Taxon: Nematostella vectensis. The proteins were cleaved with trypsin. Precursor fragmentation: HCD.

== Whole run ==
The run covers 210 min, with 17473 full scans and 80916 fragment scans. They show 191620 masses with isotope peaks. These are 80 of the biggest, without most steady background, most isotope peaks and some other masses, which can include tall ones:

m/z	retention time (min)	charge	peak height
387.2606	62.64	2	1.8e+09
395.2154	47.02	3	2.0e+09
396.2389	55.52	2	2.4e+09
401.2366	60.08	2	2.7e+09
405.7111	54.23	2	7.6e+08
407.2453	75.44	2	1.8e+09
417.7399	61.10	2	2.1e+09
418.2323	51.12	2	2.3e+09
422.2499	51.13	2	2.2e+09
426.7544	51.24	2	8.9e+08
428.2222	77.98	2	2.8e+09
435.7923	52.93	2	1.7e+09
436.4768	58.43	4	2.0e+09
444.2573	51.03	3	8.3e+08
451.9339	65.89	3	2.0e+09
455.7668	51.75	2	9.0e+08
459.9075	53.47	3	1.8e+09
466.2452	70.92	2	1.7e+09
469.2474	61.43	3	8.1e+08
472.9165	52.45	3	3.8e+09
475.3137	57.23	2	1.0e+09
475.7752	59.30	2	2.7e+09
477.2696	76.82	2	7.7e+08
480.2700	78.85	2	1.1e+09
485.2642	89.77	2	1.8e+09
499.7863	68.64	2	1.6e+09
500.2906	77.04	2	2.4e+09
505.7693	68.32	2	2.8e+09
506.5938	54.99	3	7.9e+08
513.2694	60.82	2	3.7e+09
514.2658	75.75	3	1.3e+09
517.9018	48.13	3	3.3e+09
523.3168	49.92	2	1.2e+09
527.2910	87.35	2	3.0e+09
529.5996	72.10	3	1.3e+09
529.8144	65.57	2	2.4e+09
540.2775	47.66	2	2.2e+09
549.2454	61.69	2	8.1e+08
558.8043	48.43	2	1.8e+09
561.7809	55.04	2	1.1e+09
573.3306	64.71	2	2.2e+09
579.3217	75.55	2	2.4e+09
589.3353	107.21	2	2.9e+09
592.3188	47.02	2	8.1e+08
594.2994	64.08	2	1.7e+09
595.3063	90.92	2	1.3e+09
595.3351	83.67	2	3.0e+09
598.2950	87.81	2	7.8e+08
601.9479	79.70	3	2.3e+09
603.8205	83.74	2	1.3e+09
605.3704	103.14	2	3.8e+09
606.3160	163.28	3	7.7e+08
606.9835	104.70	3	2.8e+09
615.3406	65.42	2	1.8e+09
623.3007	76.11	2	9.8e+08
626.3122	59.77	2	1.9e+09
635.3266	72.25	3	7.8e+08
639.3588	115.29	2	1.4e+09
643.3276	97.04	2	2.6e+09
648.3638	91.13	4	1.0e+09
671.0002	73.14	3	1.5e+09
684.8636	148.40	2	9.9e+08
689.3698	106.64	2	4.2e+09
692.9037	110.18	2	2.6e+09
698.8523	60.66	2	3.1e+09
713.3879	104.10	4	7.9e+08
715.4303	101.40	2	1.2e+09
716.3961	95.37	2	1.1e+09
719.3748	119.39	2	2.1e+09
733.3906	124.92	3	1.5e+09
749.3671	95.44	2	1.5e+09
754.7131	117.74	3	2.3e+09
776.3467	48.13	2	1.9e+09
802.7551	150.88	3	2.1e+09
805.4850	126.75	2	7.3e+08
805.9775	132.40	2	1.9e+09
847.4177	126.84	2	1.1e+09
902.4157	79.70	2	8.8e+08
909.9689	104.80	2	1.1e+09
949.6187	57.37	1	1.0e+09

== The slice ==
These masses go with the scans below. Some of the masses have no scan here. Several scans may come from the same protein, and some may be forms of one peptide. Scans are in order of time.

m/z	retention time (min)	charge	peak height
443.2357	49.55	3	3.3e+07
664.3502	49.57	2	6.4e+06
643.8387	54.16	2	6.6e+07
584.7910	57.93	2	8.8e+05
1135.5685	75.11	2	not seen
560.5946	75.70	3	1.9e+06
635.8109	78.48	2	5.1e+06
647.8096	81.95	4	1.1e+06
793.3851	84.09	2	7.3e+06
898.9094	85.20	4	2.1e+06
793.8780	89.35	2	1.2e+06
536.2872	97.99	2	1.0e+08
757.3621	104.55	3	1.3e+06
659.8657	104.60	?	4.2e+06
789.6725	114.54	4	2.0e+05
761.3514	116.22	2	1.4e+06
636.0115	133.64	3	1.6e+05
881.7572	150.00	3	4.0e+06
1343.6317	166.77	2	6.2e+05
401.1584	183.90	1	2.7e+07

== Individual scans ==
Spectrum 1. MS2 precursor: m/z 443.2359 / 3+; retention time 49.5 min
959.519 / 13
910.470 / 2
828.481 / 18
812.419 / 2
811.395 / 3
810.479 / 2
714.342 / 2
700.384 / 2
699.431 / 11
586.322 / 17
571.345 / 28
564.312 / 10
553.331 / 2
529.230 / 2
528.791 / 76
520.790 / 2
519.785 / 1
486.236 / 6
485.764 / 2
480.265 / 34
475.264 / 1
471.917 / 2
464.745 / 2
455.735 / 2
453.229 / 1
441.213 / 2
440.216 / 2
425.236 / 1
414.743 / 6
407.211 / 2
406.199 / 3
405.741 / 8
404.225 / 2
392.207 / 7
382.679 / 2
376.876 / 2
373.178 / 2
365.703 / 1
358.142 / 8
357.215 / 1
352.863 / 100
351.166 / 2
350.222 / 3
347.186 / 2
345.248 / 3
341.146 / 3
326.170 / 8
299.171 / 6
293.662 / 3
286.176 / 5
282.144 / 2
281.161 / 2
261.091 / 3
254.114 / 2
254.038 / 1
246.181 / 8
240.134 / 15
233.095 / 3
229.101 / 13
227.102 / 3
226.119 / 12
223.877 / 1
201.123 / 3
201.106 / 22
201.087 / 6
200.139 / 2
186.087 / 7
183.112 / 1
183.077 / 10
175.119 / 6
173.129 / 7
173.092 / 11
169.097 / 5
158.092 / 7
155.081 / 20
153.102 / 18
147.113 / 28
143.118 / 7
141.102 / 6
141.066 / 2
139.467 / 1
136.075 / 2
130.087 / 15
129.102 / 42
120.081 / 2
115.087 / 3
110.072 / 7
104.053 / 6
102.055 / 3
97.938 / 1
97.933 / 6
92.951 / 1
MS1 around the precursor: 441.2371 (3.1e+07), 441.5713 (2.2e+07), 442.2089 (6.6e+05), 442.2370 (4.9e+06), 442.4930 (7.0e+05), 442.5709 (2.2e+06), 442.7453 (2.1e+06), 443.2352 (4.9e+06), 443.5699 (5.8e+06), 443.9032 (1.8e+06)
Best candidate: EAAPMEKPEVVK
Reliability: high
Source protein: 40S ribosomal protein S15 (NEMVEDRAFT_v1g181408, A7RS93)
Peaks accounted for:
m/z 352.86: y9+++
m/z 528.79: y9++
m/z 129.10: y1-H2O
m/z 480.27: y8++
m/z 147.11: y1
m/z 571.35: y5
m/z 201.11: int(PM-CO)
m/z 828.48: y7
m/z 130.09: y1-NH3
m/z 240.13: int(AAP)
m/z 229.10: int(PM)
m/z 959.52: y8
m/z 173.09: a2
m/z 699.43: y6
m/z 564.31: y10++
m/z 183.08: b2-H2O
m/z 326.17: int(PEV)
m/z 405.74: y7-H2O++
m/z 246.18: y2
m/z 358.14: int(PME)
m/z 173.13: y3++
m/z 201.09: b2
m/z 486.24: int(PMEK)
m/z 414.74: y7++
m/z 104.05: immonium M
m/z 141.10: int(AP-CO)
m/z 286.18: y5++
m/z 169.10: int(AP)
m/z 350.22: y6++
m/z 261.09: int(ME)
m/z 345.25: y3
m/z 227.10: int(PE)
m/z 233.10: int(ME-CO)
m/z 102.06: a1
m/z 254.11: b3-H2O
m/z 810.48: y7-H2O
m/z 351.17: b4-H2O
m/z 553.33: y5-H2O
m/z 425.24: int(PEVV)
m/z 519.79: y9-H2O++

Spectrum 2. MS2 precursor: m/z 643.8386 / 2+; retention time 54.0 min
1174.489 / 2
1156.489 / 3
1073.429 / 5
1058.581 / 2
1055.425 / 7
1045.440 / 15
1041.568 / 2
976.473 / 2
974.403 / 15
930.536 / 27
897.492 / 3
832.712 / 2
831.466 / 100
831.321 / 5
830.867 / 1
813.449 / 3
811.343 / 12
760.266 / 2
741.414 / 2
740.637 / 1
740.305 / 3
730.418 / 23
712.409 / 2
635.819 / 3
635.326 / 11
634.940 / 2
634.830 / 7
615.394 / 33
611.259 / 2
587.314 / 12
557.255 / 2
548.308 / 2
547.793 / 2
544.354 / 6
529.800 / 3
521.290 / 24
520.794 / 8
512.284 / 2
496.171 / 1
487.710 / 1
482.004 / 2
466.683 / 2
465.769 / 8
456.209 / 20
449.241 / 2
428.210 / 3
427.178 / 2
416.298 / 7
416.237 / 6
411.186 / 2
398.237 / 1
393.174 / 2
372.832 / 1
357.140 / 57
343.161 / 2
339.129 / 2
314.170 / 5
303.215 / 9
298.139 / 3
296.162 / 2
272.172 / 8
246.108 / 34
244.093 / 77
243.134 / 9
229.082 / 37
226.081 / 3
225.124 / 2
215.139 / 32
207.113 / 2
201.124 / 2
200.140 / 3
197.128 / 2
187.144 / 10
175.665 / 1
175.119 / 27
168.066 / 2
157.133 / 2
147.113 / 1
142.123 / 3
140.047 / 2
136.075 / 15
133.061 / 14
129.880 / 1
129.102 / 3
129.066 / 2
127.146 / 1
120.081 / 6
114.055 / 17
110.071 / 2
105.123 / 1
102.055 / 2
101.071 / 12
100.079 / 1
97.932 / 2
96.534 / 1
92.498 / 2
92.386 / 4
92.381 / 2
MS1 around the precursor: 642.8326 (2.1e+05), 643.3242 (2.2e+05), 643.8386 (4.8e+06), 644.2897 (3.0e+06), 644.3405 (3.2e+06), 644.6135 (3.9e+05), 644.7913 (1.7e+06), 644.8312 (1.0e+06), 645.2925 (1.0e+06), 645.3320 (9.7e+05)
Best candidate: (+42.01)-ADQVTDAQIKR
Reliability: high
Source protein: 40S ribosomal protein S15 (NEMVEDRAFT_v1g181408, A7RS93)
Peaks accounted for:
m/z 831.47: y7
m/z 244.09: int(DQ)
m/z 357.14: b3
m/z 229.08: b2
m/z 615.39: y5
m/z 930.54: y8
m/z 175.12: y1
m/z 521.29: y9-NH3++
m/z 730.42: y6
m/z 456.21: b4
m/z 114.06: b1
m/z 587.31: y10++
m/z 101.07: immonium Q
m/z 635.33: p-NH3++
m/z 303.22: y2
m/z 465.77: y8++
m/z 520.79: y9-H2O++
m/z 634.83: p-H2O++
m/z 416.30: y3
m/z 544.35: y4
m/z 416.24: y7++
m/z 428.21: a4
m/z 813.45: y7-H2O
m/z 529.80: y9++
m/z 339.13: b3-H2O
m/z 1041.57: y9-NH3
m/z 712.41: y6-H2O
m/z 343.16: int(DQV)
m/z 557.26: b5
m/z 201.12: int(VT)

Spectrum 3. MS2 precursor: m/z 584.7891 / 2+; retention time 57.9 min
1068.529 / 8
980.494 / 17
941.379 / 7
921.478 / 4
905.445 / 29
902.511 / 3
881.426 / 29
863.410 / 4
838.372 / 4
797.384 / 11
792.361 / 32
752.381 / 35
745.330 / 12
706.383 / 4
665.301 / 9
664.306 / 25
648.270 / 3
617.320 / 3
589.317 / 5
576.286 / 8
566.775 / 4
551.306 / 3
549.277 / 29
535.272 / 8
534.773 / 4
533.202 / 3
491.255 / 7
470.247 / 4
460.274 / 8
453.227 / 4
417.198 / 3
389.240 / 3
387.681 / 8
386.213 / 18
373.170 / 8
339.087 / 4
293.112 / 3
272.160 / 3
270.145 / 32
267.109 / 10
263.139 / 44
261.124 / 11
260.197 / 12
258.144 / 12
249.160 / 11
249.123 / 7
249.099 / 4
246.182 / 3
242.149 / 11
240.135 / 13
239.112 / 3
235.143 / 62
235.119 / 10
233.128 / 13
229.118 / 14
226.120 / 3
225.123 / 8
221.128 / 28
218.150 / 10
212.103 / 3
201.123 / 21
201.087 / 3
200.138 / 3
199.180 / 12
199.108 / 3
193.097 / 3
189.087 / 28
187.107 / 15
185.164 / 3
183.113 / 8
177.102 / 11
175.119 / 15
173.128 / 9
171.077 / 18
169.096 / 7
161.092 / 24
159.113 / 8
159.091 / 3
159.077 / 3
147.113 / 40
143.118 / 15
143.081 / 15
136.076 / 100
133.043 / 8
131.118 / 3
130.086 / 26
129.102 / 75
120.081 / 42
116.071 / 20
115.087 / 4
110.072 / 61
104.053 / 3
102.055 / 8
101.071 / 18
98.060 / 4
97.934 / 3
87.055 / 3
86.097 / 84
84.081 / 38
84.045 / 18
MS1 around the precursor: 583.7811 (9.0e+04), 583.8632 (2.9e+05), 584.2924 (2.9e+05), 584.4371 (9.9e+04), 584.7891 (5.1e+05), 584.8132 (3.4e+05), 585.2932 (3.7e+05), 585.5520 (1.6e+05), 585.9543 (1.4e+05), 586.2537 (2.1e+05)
Best candidate: STVEYEAELK
Reliability: high
Source protein: AAA+ ATPase domain-containing protein (NEMVEDRAFT_v1g165363, A7S1M1)
Peaks accounted for:
m/z 136.08: immonium Y
m/z 86.10: immonium L/I
m/z 129.10: y1-H2O
m/z 147.11: y1
m/z 84.08: immonium K-NH3
m/z 752.38: y6
m/z 270.15: b3-H2O
m/z 881.43: y7
m/z 189.09: b2
m/z 130.09: y1-NH3
m/z 161.09: a2
m/z 171.08: b2-H2O
m/z 84.05: immonium E-H2O
m/z 980.49: y8
m/z 260.20: y2
m/z 102.06: immonium E
m/z 460.27: y4
m/z 589.32: y5
m/z 863.41: y7-H2O
m/z 389.24: y3
m/z 417.20: b4

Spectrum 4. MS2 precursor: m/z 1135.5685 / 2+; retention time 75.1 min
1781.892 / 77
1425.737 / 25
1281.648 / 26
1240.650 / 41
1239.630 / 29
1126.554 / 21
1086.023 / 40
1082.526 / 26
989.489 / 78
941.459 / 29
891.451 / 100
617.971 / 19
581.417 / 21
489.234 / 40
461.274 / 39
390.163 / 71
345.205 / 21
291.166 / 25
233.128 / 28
Best candidate: VPYEPTSASVHIGQDEVAVGSK
Reliability: fairly high
Source protein: Actin-interacting protein 1 (NEMVEDRAFT_v1g164461, A7RZB4)
Peaks accounted for:
m/z 891.45: y18++
m/z 989.49: y10
m/z 1781.89: y18
m/z 390.16: int(PYE)
m/z 489.23: b4
m/z 1086.02: y21++
m/z 461.27: y5
m/z 1239.63: y12
m/z 1281.65: b12
m/z 1425.74: y14
m/z 291.17: y3
m/z 1126.55: p-H2O++

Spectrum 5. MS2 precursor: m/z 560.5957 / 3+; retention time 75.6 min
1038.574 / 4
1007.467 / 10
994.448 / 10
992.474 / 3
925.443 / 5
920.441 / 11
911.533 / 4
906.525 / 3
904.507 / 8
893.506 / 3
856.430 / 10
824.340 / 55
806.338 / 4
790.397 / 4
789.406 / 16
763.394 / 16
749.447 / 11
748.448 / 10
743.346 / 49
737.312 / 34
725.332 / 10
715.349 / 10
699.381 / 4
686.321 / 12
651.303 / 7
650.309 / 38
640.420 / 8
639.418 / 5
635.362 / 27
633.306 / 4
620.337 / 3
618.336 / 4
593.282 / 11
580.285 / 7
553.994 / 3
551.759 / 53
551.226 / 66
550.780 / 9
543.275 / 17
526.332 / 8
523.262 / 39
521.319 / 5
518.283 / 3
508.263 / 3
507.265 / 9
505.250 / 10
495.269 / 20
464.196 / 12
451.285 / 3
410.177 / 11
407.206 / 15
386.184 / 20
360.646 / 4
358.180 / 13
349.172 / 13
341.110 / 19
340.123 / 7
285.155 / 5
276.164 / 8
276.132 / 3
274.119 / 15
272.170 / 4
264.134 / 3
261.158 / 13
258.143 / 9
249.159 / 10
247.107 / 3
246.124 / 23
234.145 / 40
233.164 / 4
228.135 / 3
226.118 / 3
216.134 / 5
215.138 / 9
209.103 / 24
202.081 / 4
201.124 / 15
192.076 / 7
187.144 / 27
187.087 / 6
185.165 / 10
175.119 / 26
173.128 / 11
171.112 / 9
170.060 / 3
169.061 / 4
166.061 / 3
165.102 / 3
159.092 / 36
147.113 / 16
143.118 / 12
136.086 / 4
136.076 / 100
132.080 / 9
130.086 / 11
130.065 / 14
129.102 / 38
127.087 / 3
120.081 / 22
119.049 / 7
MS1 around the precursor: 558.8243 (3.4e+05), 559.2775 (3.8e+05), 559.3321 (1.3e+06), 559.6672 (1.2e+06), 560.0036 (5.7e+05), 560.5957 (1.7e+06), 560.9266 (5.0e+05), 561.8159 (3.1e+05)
Best candidate: AHSGGIYGLSWSDDSK
Reliability: high
Source protein: Actin-interacting protein 1 (NEMVEDRAFT_v1g164461, A7RZB4)
Peaks accounted for:
m/z 136.08: immonium Y
m/z 551.23: y5
m/z 824.34: y7
m/z 743.35: b8
m/z 234.15: y2
m/z 523.26: b6
m/z 129.10: y1-H2O
m/z 159.09: immonium W
m/z 737.31: y6
m/z 209.10: b2
m/z 246.12: int(SW-CO)
m/z 495.27: a6
m/z 147.11: y1
m/z 201.12: int(LS)
m/z 274.12: int(SW)
m/z 349.17: y3
m/z 143.12: int(GI-CO)
m/z 464.20: y4
m/z 686.32: b7
m/z 130.09: y1-NH3
m/z 410.18: b5
m/z 173.13: int(LS-CO)
m/z 505.25: b6-H2O
m/z 856.43: b9
m/z 994.45: y9
m/z 725.33: b8-H2O
m/z 715.35: a8
m/z 258.14: int(GLS)
m/z 171.11: int(GI)
m/z 925.44: b10-H2O
m/z 216.13: y2-H2O
m/z 360.65: y6-NH3++
m/z 806.34: y7-H2O
m/z 202.08: int(SGG)
m/z 228.14: int(GGI)

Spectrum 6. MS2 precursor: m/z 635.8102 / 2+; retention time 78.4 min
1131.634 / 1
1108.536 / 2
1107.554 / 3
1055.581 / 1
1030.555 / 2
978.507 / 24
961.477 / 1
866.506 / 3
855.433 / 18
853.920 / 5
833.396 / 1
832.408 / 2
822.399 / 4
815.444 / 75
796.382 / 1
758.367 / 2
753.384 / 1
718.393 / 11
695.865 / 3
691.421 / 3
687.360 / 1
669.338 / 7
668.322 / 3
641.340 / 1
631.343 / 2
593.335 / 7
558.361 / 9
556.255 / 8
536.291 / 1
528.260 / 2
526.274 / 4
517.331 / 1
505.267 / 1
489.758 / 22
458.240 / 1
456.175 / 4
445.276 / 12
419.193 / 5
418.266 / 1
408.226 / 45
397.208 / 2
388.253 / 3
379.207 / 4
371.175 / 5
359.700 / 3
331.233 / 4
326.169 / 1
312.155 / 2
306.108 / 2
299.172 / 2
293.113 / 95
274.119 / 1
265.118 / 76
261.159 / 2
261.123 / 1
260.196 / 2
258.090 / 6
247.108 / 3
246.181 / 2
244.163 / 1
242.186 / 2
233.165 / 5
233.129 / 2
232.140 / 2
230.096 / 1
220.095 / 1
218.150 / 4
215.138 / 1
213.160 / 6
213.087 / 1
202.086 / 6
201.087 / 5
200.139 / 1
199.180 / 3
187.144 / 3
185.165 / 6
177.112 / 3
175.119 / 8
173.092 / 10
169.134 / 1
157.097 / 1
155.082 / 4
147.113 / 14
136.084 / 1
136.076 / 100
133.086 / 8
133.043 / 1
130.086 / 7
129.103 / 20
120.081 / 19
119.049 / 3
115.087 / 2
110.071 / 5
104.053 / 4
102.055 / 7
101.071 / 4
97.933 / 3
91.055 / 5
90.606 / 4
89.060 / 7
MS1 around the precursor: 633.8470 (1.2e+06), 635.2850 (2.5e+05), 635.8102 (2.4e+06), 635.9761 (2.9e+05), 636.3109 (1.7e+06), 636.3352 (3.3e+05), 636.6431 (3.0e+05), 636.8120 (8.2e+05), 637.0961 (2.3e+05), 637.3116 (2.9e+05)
Best candidate: YEYPC(+57.02)IGGAIK
Reliability: high
Source protein: Actin-interacting protein 1 (NEMVEDRAFT_v1g164461, A7RZB4)
Peaks accounted for:
m/z 136.08: immonium Y
m/z 293.11: b2
m/z 265.12: a2
m/z 815.44: y8
m/z 408.23: y8++
m/z 978.51: y9
m/z 489.76: y9++
m/z 129.10: y1-H2O
m/z 147.11: y1
m/z 445.28: y5
m/z 718.39: y7
m/z 558.36: y6
m/z 556.26: int(PC(+57.02)IGGA)
m/z 102.06: immonium E
m/z 130.09: y1-NH3
m/z 258.09: int(PC(+57.02))
m/z 371.18: int(PC(+57.02)I)
m/z 456.18: b3
m/z 331.23: y3
m/z 1107.55: y10
m/z 388.25: y4
m/z 359.70: y7++
m/z 260.20: y2
m/z 233.13: int(YP-CO)
m/z 299.17: int(IGGA)
m/z 242.19: y2-H2O
m/z 230.10: int(PC(+57.02)-CO)
m/z 261.12: int(YP)
m/z 961.48: y9-NH3
m/z 133.04: immonium C(cam)

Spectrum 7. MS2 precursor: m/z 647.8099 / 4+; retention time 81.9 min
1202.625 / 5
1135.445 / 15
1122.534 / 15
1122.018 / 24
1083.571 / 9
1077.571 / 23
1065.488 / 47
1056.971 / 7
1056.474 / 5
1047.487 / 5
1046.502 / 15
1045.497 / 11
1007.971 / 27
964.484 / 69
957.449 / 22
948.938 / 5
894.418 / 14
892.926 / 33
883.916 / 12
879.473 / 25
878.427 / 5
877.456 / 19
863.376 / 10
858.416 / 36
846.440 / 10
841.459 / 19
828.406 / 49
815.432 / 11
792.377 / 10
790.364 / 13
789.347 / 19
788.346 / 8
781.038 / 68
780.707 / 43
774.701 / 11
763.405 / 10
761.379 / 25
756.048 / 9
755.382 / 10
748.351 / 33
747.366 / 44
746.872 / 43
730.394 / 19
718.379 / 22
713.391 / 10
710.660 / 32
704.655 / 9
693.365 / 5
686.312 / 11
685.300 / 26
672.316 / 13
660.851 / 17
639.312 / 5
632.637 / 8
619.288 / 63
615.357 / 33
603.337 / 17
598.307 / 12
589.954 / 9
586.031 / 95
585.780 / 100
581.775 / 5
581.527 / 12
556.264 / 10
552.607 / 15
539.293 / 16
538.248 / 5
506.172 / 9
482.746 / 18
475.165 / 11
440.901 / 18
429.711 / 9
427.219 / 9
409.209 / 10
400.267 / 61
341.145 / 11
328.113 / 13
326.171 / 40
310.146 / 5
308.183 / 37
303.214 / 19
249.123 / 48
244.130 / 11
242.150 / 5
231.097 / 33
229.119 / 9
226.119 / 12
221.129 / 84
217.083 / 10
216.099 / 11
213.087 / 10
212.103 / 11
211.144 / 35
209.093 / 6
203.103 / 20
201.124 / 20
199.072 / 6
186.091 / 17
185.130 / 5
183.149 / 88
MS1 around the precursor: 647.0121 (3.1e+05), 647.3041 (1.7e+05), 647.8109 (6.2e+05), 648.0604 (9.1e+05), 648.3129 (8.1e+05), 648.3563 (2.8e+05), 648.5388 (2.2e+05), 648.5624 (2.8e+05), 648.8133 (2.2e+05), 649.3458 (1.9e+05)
Best candidate: FTPLDTEEYGDDKISFDSQPKR
Reliability: high
Source protein: Actin-interacting protein 1 (NEMVEDRAFT_v1g164461, A7RZB4)
Peaks accounted for:
m/z 585.78: y20++++
m/z 586.03: y20++++ isotope
m/z 183.15: int(PL-CO)
m/z 221.13: a2
m/z 964.48: y8
m/z 781.04: y20+++ isotope
m/z 400.27: y3
m/z 828.41: y14++
m/z 249.12: b2
m/z 1065.49: y18++
m/z 746.87: y13++
m/z 780.71: y20+++
m/z 326.17: int(PLD)
m/z 308.18: y5++
m/z 211.14: int(PL)
m/z 231.10: int(TE)
m/z 892.93: y15++
m/z 748.35: y19+++
m/z 615.36: y5
m/z 710.66: y18+++
m/z 1007.97: y17++
m/z 685.30: int(PLDTEE)
m/z 1122.02: y19++
m/z 1077.57: y9
m/z 957.45: y16++
m/z 201.12: int(IS)
m/z 203.10: int(TE-CO)
m/z 303.21: y2
m/z 730.39: y6
m/z 877.46: y7
m/z 482.75: y8++
m/z 440.90: y11+++
m/z 660.85: y11++
m/z 603.34: y10++
m/z 539.29: y9++
m/z 552.61: y14+++
m/z 672.32: y17+++
m/z 226.12: int(QP)
m/z 883.92: y15-H2O++
m/z 475.17: int(DTEE)
m/z 216.10: int(SQ)
m/z 244.13: y6+++
m/z 217.08: int(DT)
m/z 556.26: int(PLDTE)
m/z 213.09: int(TE-H2O)
m/z 427.22: int(TPLD)
m/z 229.12: int(LD)
m/z 1056.97: y18-NH3++
m/z 199.07: int(DT-H2O)
m/z 948.94: y16-NH3++
m/z 1056.47: y18-H2O++

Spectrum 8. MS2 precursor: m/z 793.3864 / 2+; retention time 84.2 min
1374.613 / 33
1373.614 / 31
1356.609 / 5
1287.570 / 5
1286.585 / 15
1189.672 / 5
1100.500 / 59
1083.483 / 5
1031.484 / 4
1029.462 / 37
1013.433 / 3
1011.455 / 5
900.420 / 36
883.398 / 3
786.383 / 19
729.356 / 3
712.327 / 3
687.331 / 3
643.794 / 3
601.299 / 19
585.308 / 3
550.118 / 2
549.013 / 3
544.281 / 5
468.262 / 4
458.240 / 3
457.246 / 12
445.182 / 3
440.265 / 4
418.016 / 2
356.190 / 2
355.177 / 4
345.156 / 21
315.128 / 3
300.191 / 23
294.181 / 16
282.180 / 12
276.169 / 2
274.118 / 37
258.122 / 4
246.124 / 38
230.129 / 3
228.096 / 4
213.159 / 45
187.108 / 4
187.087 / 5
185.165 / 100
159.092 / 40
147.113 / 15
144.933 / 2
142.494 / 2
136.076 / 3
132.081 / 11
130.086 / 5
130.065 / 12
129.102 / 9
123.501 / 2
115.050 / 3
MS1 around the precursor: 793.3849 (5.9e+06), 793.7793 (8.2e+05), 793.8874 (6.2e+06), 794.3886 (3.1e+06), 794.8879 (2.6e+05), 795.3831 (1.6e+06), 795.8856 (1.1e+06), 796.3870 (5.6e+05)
Best candidate: IVSWAENGQGSYFK
Reliability: high
Source protein: Actin-interacting protein 1 (NEMVEDRAFT_v1g164461, A7RZB4)
Peaks accounted for:
m/z 185.17: a2
m/z 1100.50: y10
m/z 213.16: b2
m/z 159.09: immonium W
m/z 246.12: int(SW-CO)
m/z 274.12: int(SW)
m/z 1029.46: y9
m/z 900.42: y8
m/z 1374.61: y12 isotope
m/z 1373.61: y12
m/z 300.19: b3
m/z 345.16: int(SWA)
m/z 786.38: y7
m/z 601.30: y5
m/z 294.18: y2
m/z 147.11: y1
m/z 1286.59: y11
m/z 282.18: b3-H2O
m/z 457.25: y3
m/z 129.10: y1-H2O
m/z 1011.46: y9-H2O
m/z 1083.48: y10-NH3
m/z 130.09: y1-NH3
m/z 544.28: y4
m/z 187.11: int(VS)
m/z 468.26: b4-H2O
m/z 258.12: int(WA)
m/z 315.13: int(AEN)
m/z 643.79: y11++
m/z 883.40: y8-NH3
m/z 136.08: immonium Y
m/z 712.33: y6-NH3
m/z 729.36: y6
m/z 230.13: int(WA-CO)
m/z 276.17: y2-H2O

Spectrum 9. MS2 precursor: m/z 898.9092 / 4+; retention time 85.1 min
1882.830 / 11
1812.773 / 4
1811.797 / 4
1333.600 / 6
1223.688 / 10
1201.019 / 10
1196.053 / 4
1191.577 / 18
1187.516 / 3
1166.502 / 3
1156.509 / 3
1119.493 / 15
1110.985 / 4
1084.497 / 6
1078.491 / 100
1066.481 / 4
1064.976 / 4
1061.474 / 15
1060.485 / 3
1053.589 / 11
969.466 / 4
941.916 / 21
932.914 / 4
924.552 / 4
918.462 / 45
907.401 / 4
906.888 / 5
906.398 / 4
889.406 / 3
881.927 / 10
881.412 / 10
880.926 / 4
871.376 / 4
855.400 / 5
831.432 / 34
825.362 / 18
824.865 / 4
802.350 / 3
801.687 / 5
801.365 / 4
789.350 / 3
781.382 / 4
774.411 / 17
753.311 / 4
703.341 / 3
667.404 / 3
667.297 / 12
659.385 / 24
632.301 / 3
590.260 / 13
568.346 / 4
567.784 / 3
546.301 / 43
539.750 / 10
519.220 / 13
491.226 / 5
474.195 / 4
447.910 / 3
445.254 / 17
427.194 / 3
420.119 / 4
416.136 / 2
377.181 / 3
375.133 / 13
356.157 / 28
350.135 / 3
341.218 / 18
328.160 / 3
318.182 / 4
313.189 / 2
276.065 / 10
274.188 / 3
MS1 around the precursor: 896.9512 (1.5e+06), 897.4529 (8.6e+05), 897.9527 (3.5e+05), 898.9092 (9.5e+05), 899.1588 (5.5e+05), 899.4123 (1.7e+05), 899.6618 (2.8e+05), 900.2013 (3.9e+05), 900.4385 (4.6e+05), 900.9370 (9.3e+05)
Best candidate: C(+57.02)DVYTDHAKDTTVAAYAPSGNYIC(+57.02)SGDITGNVR selected as M+1
Reliability: high
Source protein: Actin-interacting protein 1 (NEMVEDRAFT_v1g164461, A7RZB4)
Peaks accounted for:
m/z 1078.49: y10
m/z 918.46: y9
m/z 546.30: y5
m/z 831.43: y8
m/z 356.16: int(PSGN)
m/z 659.39: y6
m/z 941.92: b17++
m/z 1191.58: y11
m/z 825.36: b15++ isotope
m/z 774.41: y7
m/z 445.25: y4
m/z 1119.49: b21++
m/z 1061.47: y10-NH3
m/z 519.22: int(PSGNY)
m/z 375.13: b3
m/z 1882.83: b17
m/z 1201.02: b22++
m/z 276.07: b2
m/z 539.75: y10++
m/z 1084.50: y21-NH3++
m/z 855.40: y16++
m/z 824.87: b15++
m/z 932.91: b17-H2O++
m/z 1110.99: b21-NH3++
m/z 420.12: int(C(+57.02)SGD)
m/z 1811.80: b16
m/z 906.40: b16++
m/z 1060.49: y10-H2O
m/z 377.18: int(AAYA)
m/z 789.35: b14++
m/z 274.19: y2
m/z 632.30: int(PSGNYI)

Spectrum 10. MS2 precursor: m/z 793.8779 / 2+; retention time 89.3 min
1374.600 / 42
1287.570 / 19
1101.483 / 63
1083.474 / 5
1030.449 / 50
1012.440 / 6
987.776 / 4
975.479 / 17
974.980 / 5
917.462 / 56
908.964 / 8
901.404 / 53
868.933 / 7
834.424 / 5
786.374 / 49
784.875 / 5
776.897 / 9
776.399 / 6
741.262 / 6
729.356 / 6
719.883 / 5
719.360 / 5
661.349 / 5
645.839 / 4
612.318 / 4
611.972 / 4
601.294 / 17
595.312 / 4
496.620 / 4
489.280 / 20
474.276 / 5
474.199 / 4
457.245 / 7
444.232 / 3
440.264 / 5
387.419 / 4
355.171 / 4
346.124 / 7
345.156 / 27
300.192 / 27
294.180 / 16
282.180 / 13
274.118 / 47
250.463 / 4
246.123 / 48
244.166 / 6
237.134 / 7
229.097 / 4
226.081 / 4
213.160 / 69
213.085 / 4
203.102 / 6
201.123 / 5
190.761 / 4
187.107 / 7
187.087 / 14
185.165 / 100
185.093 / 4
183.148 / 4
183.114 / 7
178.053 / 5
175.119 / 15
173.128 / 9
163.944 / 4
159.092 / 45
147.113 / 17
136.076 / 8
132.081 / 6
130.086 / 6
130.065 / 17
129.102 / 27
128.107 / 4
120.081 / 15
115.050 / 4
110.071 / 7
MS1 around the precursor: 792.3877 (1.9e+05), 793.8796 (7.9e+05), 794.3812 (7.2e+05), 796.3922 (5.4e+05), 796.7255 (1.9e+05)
Against scan 8, this peptide measures about 0.98 Da heavier. The peaks in common include scan 8's b2, b3, y1, y2, y3, y5, y6 and y7. Moved by the same mass: scan 8's y8 to 901.40, y9 to 1030.45, y10 to 1101.48, y11 to 1287.57, y12 to 1374.60.
Best candidate: IVSWAEN(+0.98)GQGSYFK
Reliability: high
Source protein: Actin-interacting protein 1 (NEMVEDRAFT_v1g164461, A7RZB4)
Peaks accounted for:
m/z 185.17: a2
m/z 213.16: b2
m/z 1101.48: y10
m/z 901.40: y8
m/z 1030.45: y9
m/z 786.37: y7
m/z 246.12: int(SW-CO)
m/z 274.12: int(SW)
m/z 159.09: immonium W
m/z 1374.60: y12
m/z 300.19: b3
m/z 129.10: y1-H2O
m/z 345.16: int(SWA)
m/z 1287.57: y11
m/z 147.11: y1
m/z 601.29: y5
m/z 294.18: y2
m/z 120.08: immonium F
m/z 282.18: b3-H2O
m/z 136.08: immonium Y
m/z 187.11: int(VS)
m/z 457.25: y3
m/z 1012.44: y9-H2O
m/z 130.09: y1-NH3
m/z 729.36: y6
m/z 784.88: p-H2O++
m/z 1083.47: y10-H2O
m/z 474.20: int(SWAE)

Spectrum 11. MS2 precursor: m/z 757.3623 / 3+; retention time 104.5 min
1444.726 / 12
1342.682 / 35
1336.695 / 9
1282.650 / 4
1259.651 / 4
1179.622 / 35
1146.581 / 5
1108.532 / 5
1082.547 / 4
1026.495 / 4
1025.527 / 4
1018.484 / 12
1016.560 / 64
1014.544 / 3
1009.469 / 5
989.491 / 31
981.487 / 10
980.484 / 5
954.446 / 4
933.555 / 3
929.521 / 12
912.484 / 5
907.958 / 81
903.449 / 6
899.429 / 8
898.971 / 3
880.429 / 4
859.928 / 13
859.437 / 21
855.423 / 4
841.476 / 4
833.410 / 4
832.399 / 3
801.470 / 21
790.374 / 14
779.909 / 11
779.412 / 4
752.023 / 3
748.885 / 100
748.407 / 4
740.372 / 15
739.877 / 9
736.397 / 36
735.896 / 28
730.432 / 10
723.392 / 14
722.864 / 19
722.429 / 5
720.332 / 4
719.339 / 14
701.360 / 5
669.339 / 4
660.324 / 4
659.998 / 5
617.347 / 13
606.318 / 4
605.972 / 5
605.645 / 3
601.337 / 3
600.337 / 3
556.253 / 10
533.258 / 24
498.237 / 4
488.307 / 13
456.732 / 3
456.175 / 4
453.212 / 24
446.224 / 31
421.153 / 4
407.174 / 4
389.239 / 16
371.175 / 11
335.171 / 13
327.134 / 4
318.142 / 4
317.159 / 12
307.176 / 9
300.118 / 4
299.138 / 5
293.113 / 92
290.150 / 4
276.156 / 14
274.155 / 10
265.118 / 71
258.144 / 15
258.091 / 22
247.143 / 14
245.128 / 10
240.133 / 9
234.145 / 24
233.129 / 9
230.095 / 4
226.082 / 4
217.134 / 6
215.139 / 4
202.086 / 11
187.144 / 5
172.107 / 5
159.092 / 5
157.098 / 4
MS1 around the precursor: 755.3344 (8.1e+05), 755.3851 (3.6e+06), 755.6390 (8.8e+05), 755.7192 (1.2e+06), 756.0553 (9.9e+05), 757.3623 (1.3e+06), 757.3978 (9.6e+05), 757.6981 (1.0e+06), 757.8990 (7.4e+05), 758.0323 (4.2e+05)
Against scan 6, the neutral mass is about 999.46 Da heavier. The peaks in common include scan 6's b2 and b3. Shifted by that mass, divided by the ion's charge: scan 6's y1 to 1146.58 (y10 here), y2 to 1259.65 (y11 here), y5 to 1444.73 (y14 here), y7++ to 859.44 (y16++ here), y8++ to 907.96 (y17++ here).
Best candidate: YEYPC(+57.02)IGGAIKDIAWSPDSK
Reliability: high
Source protein: Actin-interacting protein 1 (NEMVEDRAFT_v1g164461, A7RZB4)
Peaks accounted for:
m/z 293.11: b2
m/z 907.96: y17++
m/z 265.12: a2
m/z 446.22: y4
m/z 989.49: y18++
m/z 533.26: y5
m/z 234.15: y2
m/z 859.44: y16++
m/z 722.86: y14++
m/z 790.37: y7
m/z 719.34: y6
m/z 1444.73: y14
m/z 1018.48: y9
m/z 371.18: int(PC(+57.02)I)
m/z 556.25: int(PC(+57.02)IGGA)
m/z 899.43: y17-NH3++
m/z 903.45: y8
m/z 980.48: y18-H2O++
m/z 660.00: y18+++
m/z 159.09: immonium W
m/z 1146.58: y10
m/z 300.12: int(SPD)
m/z 779.41: y15++
m/z 456.18: b3
m/z 421.15: int(YPC(+57.02))
m/z 1259.65: y11
m/z 605.65: y17+++

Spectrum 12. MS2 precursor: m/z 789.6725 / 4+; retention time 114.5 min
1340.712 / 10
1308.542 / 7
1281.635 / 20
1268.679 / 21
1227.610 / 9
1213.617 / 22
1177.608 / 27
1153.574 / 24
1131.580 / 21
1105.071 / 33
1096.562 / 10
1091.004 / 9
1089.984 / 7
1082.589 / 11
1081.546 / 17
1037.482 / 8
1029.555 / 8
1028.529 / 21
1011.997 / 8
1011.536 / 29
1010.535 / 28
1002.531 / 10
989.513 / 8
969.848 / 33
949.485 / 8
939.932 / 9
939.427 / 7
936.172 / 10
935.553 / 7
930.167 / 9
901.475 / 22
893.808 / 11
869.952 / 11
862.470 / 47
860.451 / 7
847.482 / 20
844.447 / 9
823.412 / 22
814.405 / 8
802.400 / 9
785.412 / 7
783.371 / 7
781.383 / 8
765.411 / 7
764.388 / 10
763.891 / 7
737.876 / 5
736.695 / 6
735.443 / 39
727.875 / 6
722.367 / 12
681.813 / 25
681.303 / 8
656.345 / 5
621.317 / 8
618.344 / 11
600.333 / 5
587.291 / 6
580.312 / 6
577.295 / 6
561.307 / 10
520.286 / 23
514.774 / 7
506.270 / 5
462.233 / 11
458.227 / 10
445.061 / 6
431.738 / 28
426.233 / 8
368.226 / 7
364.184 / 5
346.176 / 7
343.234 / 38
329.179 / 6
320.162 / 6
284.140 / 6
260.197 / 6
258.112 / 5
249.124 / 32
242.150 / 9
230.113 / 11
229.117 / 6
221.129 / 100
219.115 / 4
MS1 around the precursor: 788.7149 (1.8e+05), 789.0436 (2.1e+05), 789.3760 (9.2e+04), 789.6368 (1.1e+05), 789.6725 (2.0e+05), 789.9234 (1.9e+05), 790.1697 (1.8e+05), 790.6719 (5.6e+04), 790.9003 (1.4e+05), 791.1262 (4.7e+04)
Best candidate: TFTQVEIKPEMIGHYLGEFSITYKPVK
Reliability: fairly high
Source protein: 40S ribosomal protein S15 (NEMVEDRAFT_v1g181408, A7RS93)
Peaks accounted for:
m/z 221.13: a2
m/z 735.44: y6
m/z 343.23: y3
m/z 1105.07: y19++
m/z 969.85: y25+++
m/z 249.12: b2
m/z 1268.68: y11
m/z 1028.53: b18-H2O++
m/z 869.95: y15++
m/z 561.31: y14+++
m/z 1096.56: y19-NH3++
m/z 458.23: int(TQVE)
m/z 936.17: y24+++
m/z 802.40: b7-NH3
m/z 785.41: p-NH3++++
m/z 935.55: y8
m/z 368.23: y6++
m/z 860.45: y22+++
m/z 329.18: int(TQV)
m/z 580.31: y15+++
m/z 577.30: b5
m/z 737.88: b13++

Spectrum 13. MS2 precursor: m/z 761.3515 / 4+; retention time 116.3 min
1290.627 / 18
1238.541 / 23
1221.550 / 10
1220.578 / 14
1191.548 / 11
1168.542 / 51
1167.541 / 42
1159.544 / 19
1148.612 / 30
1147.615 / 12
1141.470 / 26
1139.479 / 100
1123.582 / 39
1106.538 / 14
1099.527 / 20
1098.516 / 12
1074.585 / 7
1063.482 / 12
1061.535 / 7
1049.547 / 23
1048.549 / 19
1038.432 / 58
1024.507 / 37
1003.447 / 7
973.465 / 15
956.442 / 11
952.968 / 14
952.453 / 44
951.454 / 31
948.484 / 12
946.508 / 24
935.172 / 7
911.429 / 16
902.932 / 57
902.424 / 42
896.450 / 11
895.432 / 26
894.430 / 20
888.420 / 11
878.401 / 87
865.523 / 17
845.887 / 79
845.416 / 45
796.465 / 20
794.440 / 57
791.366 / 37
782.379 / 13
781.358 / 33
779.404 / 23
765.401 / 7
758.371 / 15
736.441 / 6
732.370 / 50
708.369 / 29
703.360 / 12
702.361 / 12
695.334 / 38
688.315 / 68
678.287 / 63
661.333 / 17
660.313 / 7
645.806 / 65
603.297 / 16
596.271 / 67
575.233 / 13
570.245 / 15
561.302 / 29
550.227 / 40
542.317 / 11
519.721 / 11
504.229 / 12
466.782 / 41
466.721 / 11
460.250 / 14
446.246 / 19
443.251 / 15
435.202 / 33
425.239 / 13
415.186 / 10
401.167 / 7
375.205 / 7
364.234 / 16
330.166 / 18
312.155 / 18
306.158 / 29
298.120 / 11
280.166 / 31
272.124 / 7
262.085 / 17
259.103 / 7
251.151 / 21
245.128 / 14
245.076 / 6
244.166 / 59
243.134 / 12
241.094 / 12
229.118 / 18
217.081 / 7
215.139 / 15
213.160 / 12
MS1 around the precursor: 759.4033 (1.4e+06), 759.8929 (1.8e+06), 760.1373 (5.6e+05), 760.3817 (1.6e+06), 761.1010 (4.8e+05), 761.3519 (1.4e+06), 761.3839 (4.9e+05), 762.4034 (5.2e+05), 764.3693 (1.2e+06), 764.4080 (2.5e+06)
Best candidate: GHENHIPFMQVVGDELVTC(+57.02)SLQDEMR selected as M+1
Reliability: high
Source protein: Actin-interacting protein 1 (NEMVEDRAFT_v1g164461, A7RZB4)
Peaks accounted for:
m/z 1139.48: y9
m/z 878.40: y7
m/z 845.89: b15++
m/z 688.32: b6
m/z 596.27: b10++
m/z 645.81: b11++
m/z 678.29: y5
m/z 1038.43: y8
m/z 902.93: b16++ isotope
m/z 1168.54: y20-H2O++
m/z 902.42: b16++
m/z 550.23: y4
m/z 695.33: b12++
m/z 791.37: y6
m/z 435.20: y3
m/z 781.36: b14++
m/z 306.16: y2
m/z 1238.54: y10
m/z 251.15: int(HI)
m/z 262.09: int(TC(+57.02))
m/z 603.30: int(PFMQV)
m/z 215.14: int(EL-CO)
m/z 570.25: y9++
m/z 443.25: int(ELVT)
m/z 245.13: int(PF)
m/z 575.23: b5
m/z 703.36: int(PFMQVV) isotope
m/z 504.23: int(PFMQ)
m/z 213.16: int(LV)
m/z 243.13: int(EL)
m/z 1063.48: b9
m/z 702.36: int(PFMQVV)
m/z 956.44: b25+++
m/z 466.72: b8++
m/z 1191.55: b10
m/z 519.72: y8++
m/z 217.08: int(DE-CO)
m/z 272.12: int(VGD)
m/z 401.17: int(VGDE)
m/z 245.08: int(DE)

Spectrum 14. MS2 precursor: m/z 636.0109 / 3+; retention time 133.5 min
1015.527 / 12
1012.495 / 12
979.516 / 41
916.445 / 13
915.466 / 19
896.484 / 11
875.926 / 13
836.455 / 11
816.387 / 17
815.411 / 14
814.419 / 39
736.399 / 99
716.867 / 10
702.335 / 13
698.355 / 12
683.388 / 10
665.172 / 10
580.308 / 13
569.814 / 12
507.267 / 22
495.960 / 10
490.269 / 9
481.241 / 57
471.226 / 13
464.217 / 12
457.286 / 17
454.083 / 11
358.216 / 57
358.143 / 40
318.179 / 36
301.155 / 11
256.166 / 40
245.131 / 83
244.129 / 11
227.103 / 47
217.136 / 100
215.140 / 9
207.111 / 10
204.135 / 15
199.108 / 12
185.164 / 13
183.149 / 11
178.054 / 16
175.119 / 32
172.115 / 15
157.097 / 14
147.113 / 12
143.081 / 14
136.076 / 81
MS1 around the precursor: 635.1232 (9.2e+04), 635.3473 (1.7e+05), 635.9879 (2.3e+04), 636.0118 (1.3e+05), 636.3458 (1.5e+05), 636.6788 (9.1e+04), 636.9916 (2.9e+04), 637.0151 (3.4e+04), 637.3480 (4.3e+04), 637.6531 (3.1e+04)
Best candidate: MIIVPEMIGSVVGVYNGK
Reliability: high
Source protein: 40S ribosomal protein S15 (NEMVEDRAFT_v1g181408, A7RS93)
Peaks accounted for:
m/z 217.14: a2
m/z 736.40: y7
m/z 245.13: b2
m/z 136.08: immonium Y
m/z 481.24: y4
m/z 358.22: b3
m/z 227.10: int(PE)
m/z 979.52: y10
m/z 358.14: int(PEM)
m/z 256.17: int(VVG)
m/z 814.42: b7
m/z 318.18: y3
m/z 457.29: b4
m/z 204.14: y2
m/z 157.10: int(VG)
m/z 580.31: y5
m/z 471.23: int(PEMI)
m/z 147.11: y1
m/z 199.11: int(PE-CO)
m/z 464.22: y4-NH3
m/z 301.16: y3-NH3
m/z 244.13: int(GSV)
m/z 716.87: y14-NH3++
m/z 683.39: b6
m/z 490.27: y10++

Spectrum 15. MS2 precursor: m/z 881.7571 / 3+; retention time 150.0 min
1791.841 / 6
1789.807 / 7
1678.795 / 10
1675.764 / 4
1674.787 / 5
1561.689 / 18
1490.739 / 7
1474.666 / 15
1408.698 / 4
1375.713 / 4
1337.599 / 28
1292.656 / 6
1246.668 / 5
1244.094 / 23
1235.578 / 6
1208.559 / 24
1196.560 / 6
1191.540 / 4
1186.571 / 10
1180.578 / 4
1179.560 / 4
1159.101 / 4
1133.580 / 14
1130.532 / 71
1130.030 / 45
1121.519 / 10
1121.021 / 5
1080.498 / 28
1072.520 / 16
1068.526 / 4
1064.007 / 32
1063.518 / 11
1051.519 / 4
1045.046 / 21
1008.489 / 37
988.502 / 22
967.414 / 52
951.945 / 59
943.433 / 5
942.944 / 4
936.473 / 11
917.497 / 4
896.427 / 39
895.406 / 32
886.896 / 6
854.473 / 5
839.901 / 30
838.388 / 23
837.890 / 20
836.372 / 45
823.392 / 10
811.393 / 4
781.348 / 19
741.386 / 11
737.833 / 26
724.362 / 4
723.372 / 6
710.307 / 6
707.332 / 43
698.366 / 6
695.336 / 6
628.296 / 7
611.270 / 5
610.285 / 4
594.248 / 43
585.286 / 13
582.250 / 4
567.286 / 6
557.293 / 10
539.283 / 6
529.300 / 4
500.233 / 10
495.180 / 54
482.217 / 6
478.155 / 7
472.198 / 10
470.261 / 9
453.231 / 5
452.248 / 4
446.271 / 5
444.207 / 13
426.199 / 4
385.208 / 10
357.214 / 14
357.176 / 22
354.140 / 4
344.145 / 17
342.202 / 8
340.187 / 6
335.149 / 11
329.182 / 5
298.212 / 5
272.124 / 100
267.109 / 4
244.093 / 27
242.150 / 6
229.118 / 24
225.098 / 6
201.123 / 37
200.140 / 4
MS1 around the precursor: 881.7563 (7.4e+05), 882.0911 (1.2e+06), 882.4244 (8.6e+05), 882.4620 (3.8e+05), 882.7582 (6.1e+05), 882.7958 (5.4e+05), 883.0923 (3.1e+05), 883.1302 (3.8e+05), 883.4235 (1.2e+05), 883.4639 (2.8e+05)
Best candidate: GVDLDQLLDLSHEQLMELVC(+57.02)C(+57.02)R
Reliability: high
Source protein: 40S ribosomal protein S15 (NEMVEDRAFT_v1g181408, A7RS93)
Peaks accounted for:
m/z 272.12: b3
m/z 1130.53: y18++ isotope
m/z 951.95: y15++
m/z 495.18: y3
m/z 967.41: y7
m/z 1130.03: y18++
m/z 836.37: y6
m/z 707.33: y5
m/z 594.25: y4
m/z 1008.49: y16++
m/z 201.12: int(LS)
m/z 895.41: y14++
m/z 1064.01: y17-NH3++
m/z 1337.60: y10
m/z 1080.50: y8
m/z 244.09: int(DQ)
m/z 737.83: y11++
m/z 229.12: int(DL)
m/z 1208.56: y9
m/z 838.39: y13++ isotope
m/z 1244.09: y20++
m/z 357.18: int(LDQ)
m/z 837.89: y13++
m/z 781.35: y12++
m/z 1561.69: y12
m/z 344.15: int(DLD)
m/z 1072.52: y17++
m/z 1474.67: y11
m/z 357.21: a4
m/z 1063.52: y17-H2O++
m/z 335.15: y2
m/z 385.21: b4
m/z 500.23: b5
m/z 1121.52: y18-NH3++
m/z 1186.57: y19++
m/z 470.26: int(LDQL)
m/z 342.20: int(LLD)
m/z 628.30: b6
m/z 478.16: y3-NH3
m/z 1789.81: y14
m/z 723.37: b7-H2O
m/z 225.10: int(SH)
m/z 886.90: y14-NH3++
m/z 1235.58: y20-NH3++
m/z 242.15: int(QL)
m/z 943.43: y15-NH3++
m/z 1674.79: y13
m/z 1121.02: y18-H2O++
m/z 611.27: b6-NH3
m/z 610.29: b6-H2O
m/z 1191.54: y9-NH3
m/z 267.11: int(HE)
m/z 942.94: y15-H2O++
m/z 354.14: int(SHE)

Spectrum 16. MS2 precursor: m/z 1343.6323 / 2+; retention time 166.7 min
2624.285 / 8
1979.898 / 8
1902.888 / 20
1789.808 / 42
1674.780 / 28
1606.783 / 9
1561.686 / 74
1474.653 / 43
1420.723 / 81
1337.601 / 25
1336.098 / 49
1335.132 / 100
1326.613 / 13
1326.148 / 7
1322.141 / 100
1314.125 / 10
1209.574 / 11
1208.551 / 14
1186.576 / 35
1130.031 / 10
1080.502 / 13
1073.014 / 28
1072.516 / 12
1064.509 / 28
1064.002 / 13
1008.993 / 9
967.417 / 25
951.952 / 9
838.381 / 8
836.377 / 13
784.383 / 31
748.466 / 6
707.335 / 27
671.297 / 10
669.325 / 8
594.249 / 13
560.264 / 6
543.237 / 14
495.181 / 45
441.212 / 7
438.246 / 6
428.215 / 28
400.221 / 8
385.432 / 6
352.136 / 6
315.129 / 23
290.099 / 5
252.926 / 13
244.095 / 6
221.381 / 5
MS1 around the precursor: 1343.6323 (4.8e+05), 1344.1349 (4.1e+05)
Compared with scan 15, this peptide measures about 43.00 Da heavier. Recurring here: scan 15's y11, y12, y13, y14, y15++, y17++, y18++ and y19++. Moved by the same mass: scan 15's b3 to 315.13, b4 to 428.22, b5 to 543.24, b6 to 671.30.
Best candidate: (+43.01)-GVDLDQLLDLSHEQLMELVC(+57.02)C(+57.02)R
Reliability: medium
Source protein: 40S ribosomal protein S15 (NEMVEDRAFT_v1g181408, A7RS93), if the peptide is right
Peaks accounted for:
m/z 1335.13: p-NH3++
m/z 1561.69: y12
m/z 495.18: y3
m/z 1474.65: y11
m/z 1789.81: y14
m/z 1186.58: y19++
m/z 784.38: b7
m/z 1674.78: y13
m/z 1064.51: y17-NH3++ isotope
m/z 428.22: b4
m/z 1073.01: y17++ isotope
m/z 707.34: y5
m/z 1337.60: y10
m/z 967.42: y7
m/z 315.13: b3
m/z 1902.89: y15
m/z 543.24: b5
m/z 1208.55: y9
m/z 1064.00: y17-NH3++
m/z 594.25: y4
m/z 836.38: y6
m/z 1080.50: y8
m/z 1072.52: y17++
m/z 1130.03: y18++
m/z 671.30: b6
m/z 1606.78: b14
m/z 951.95: y15++
m/z 400.22: a4
m/z 244.10: int(DQ)

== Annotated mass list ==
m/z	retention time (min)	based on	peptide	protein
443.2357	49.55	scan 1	EAAPMEKPEVVK	40S ribosomal protein S15 (A7RS93)
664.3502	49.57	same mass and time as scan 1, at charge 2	EAAPMEKPEVVK	40S ribosomal protein S15 (A7RS93)
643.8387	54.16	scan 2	(+42.01)-ADQVTDAQIKR	40S ribosomal protein S15 (A7RS93)
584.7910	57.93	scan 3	STVEYEAELK	AAA+ ATPase domain-containing protein (A7S1M1)
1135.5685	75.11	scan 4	VPYEPTSASVHIGQDEVAVGSK	Actin-interacting protein 1 (A7RZB4)
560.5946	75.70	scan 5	AHSGGIYGLSWSDDSK	Actin-interacting protein 1 (A7RZB4)
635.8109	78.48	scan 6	YEYPC(+57.02)IGGAIK	Actin-interacting protein 1 (A7RZB4)
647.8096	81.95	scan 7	FTPLDTEEYGDDKISFDSQPKR	Actin-interacting protein 1 (A7RZB4)
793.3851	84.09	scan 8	IVSWAENGQGSYFK	Actin-interacting protein 1 (A7RZB4)
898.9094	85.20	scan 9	C(+57.02)DVYTDHAKDTTVAAYAPSGNYIC(+57.02)SGDITGNVR selected as M+1	Actin-interacting protein 1 (A7RZB4)
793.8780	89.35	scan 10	IVSWAEN(+0.98)GQGSYFK	Actin-interacting protein 1 (A7RZB4)
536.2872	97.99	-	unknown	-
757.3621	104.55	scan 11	YEYPC(+57.02)IGGAIKDIAWSPDSK	Actin-interacting protein 1 (A7RZB4)
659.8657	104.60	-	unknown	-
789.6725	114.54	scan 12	TFTQVEIKPEMIGHYLGEFSITYKPVK	40S ribosomal protein S15 (A7RS93)
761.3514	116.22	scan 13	GHENHIPFMQVVGDELVTC(+57.02)SLQDEMR selected as M+1	Actin-interacting protein 1 (A7RZB4)
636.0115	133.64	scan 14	MIIVPEMIGSVVGVYNGK	40S ribosomal protein S15 (A7RS93)
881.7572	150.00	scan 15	GVDLDQLLDLSHEQLMELVC(+57.02)C(+57.02)R	40S ribosomal protein S15 (A7RS93)
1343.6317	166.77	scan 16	(+43.01)-GVDLDQLLDLSHEQLMELVC(+57.02)C(+57.02)R (uncertain)	40S ribosomal protein S15 (A7RS93), if the peptide is right
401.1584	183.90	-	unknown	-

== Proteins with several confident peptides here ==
- Scans 1, 2, 12, 14 and 15: 5 peptides of 40S ribosomal protein S15 (NEMVEDRAFT_v1g181408, A7RS93). These scans cover residues 2-12, 23-44, 70-81 and 87-131 of its 149 residues. Scan 16 may belong here too.
- Scans 4, 5, 6, 7, 8, 9, 10, 11 and 13: 8 peptides of Actin-interacting protein 1 (NEMVEDRAFT_v1g164461, A7RZB4). These scans cover residues 51-83, 96-115, 236-251, 348-361, 364-411 and 444-465 of its 606 residues.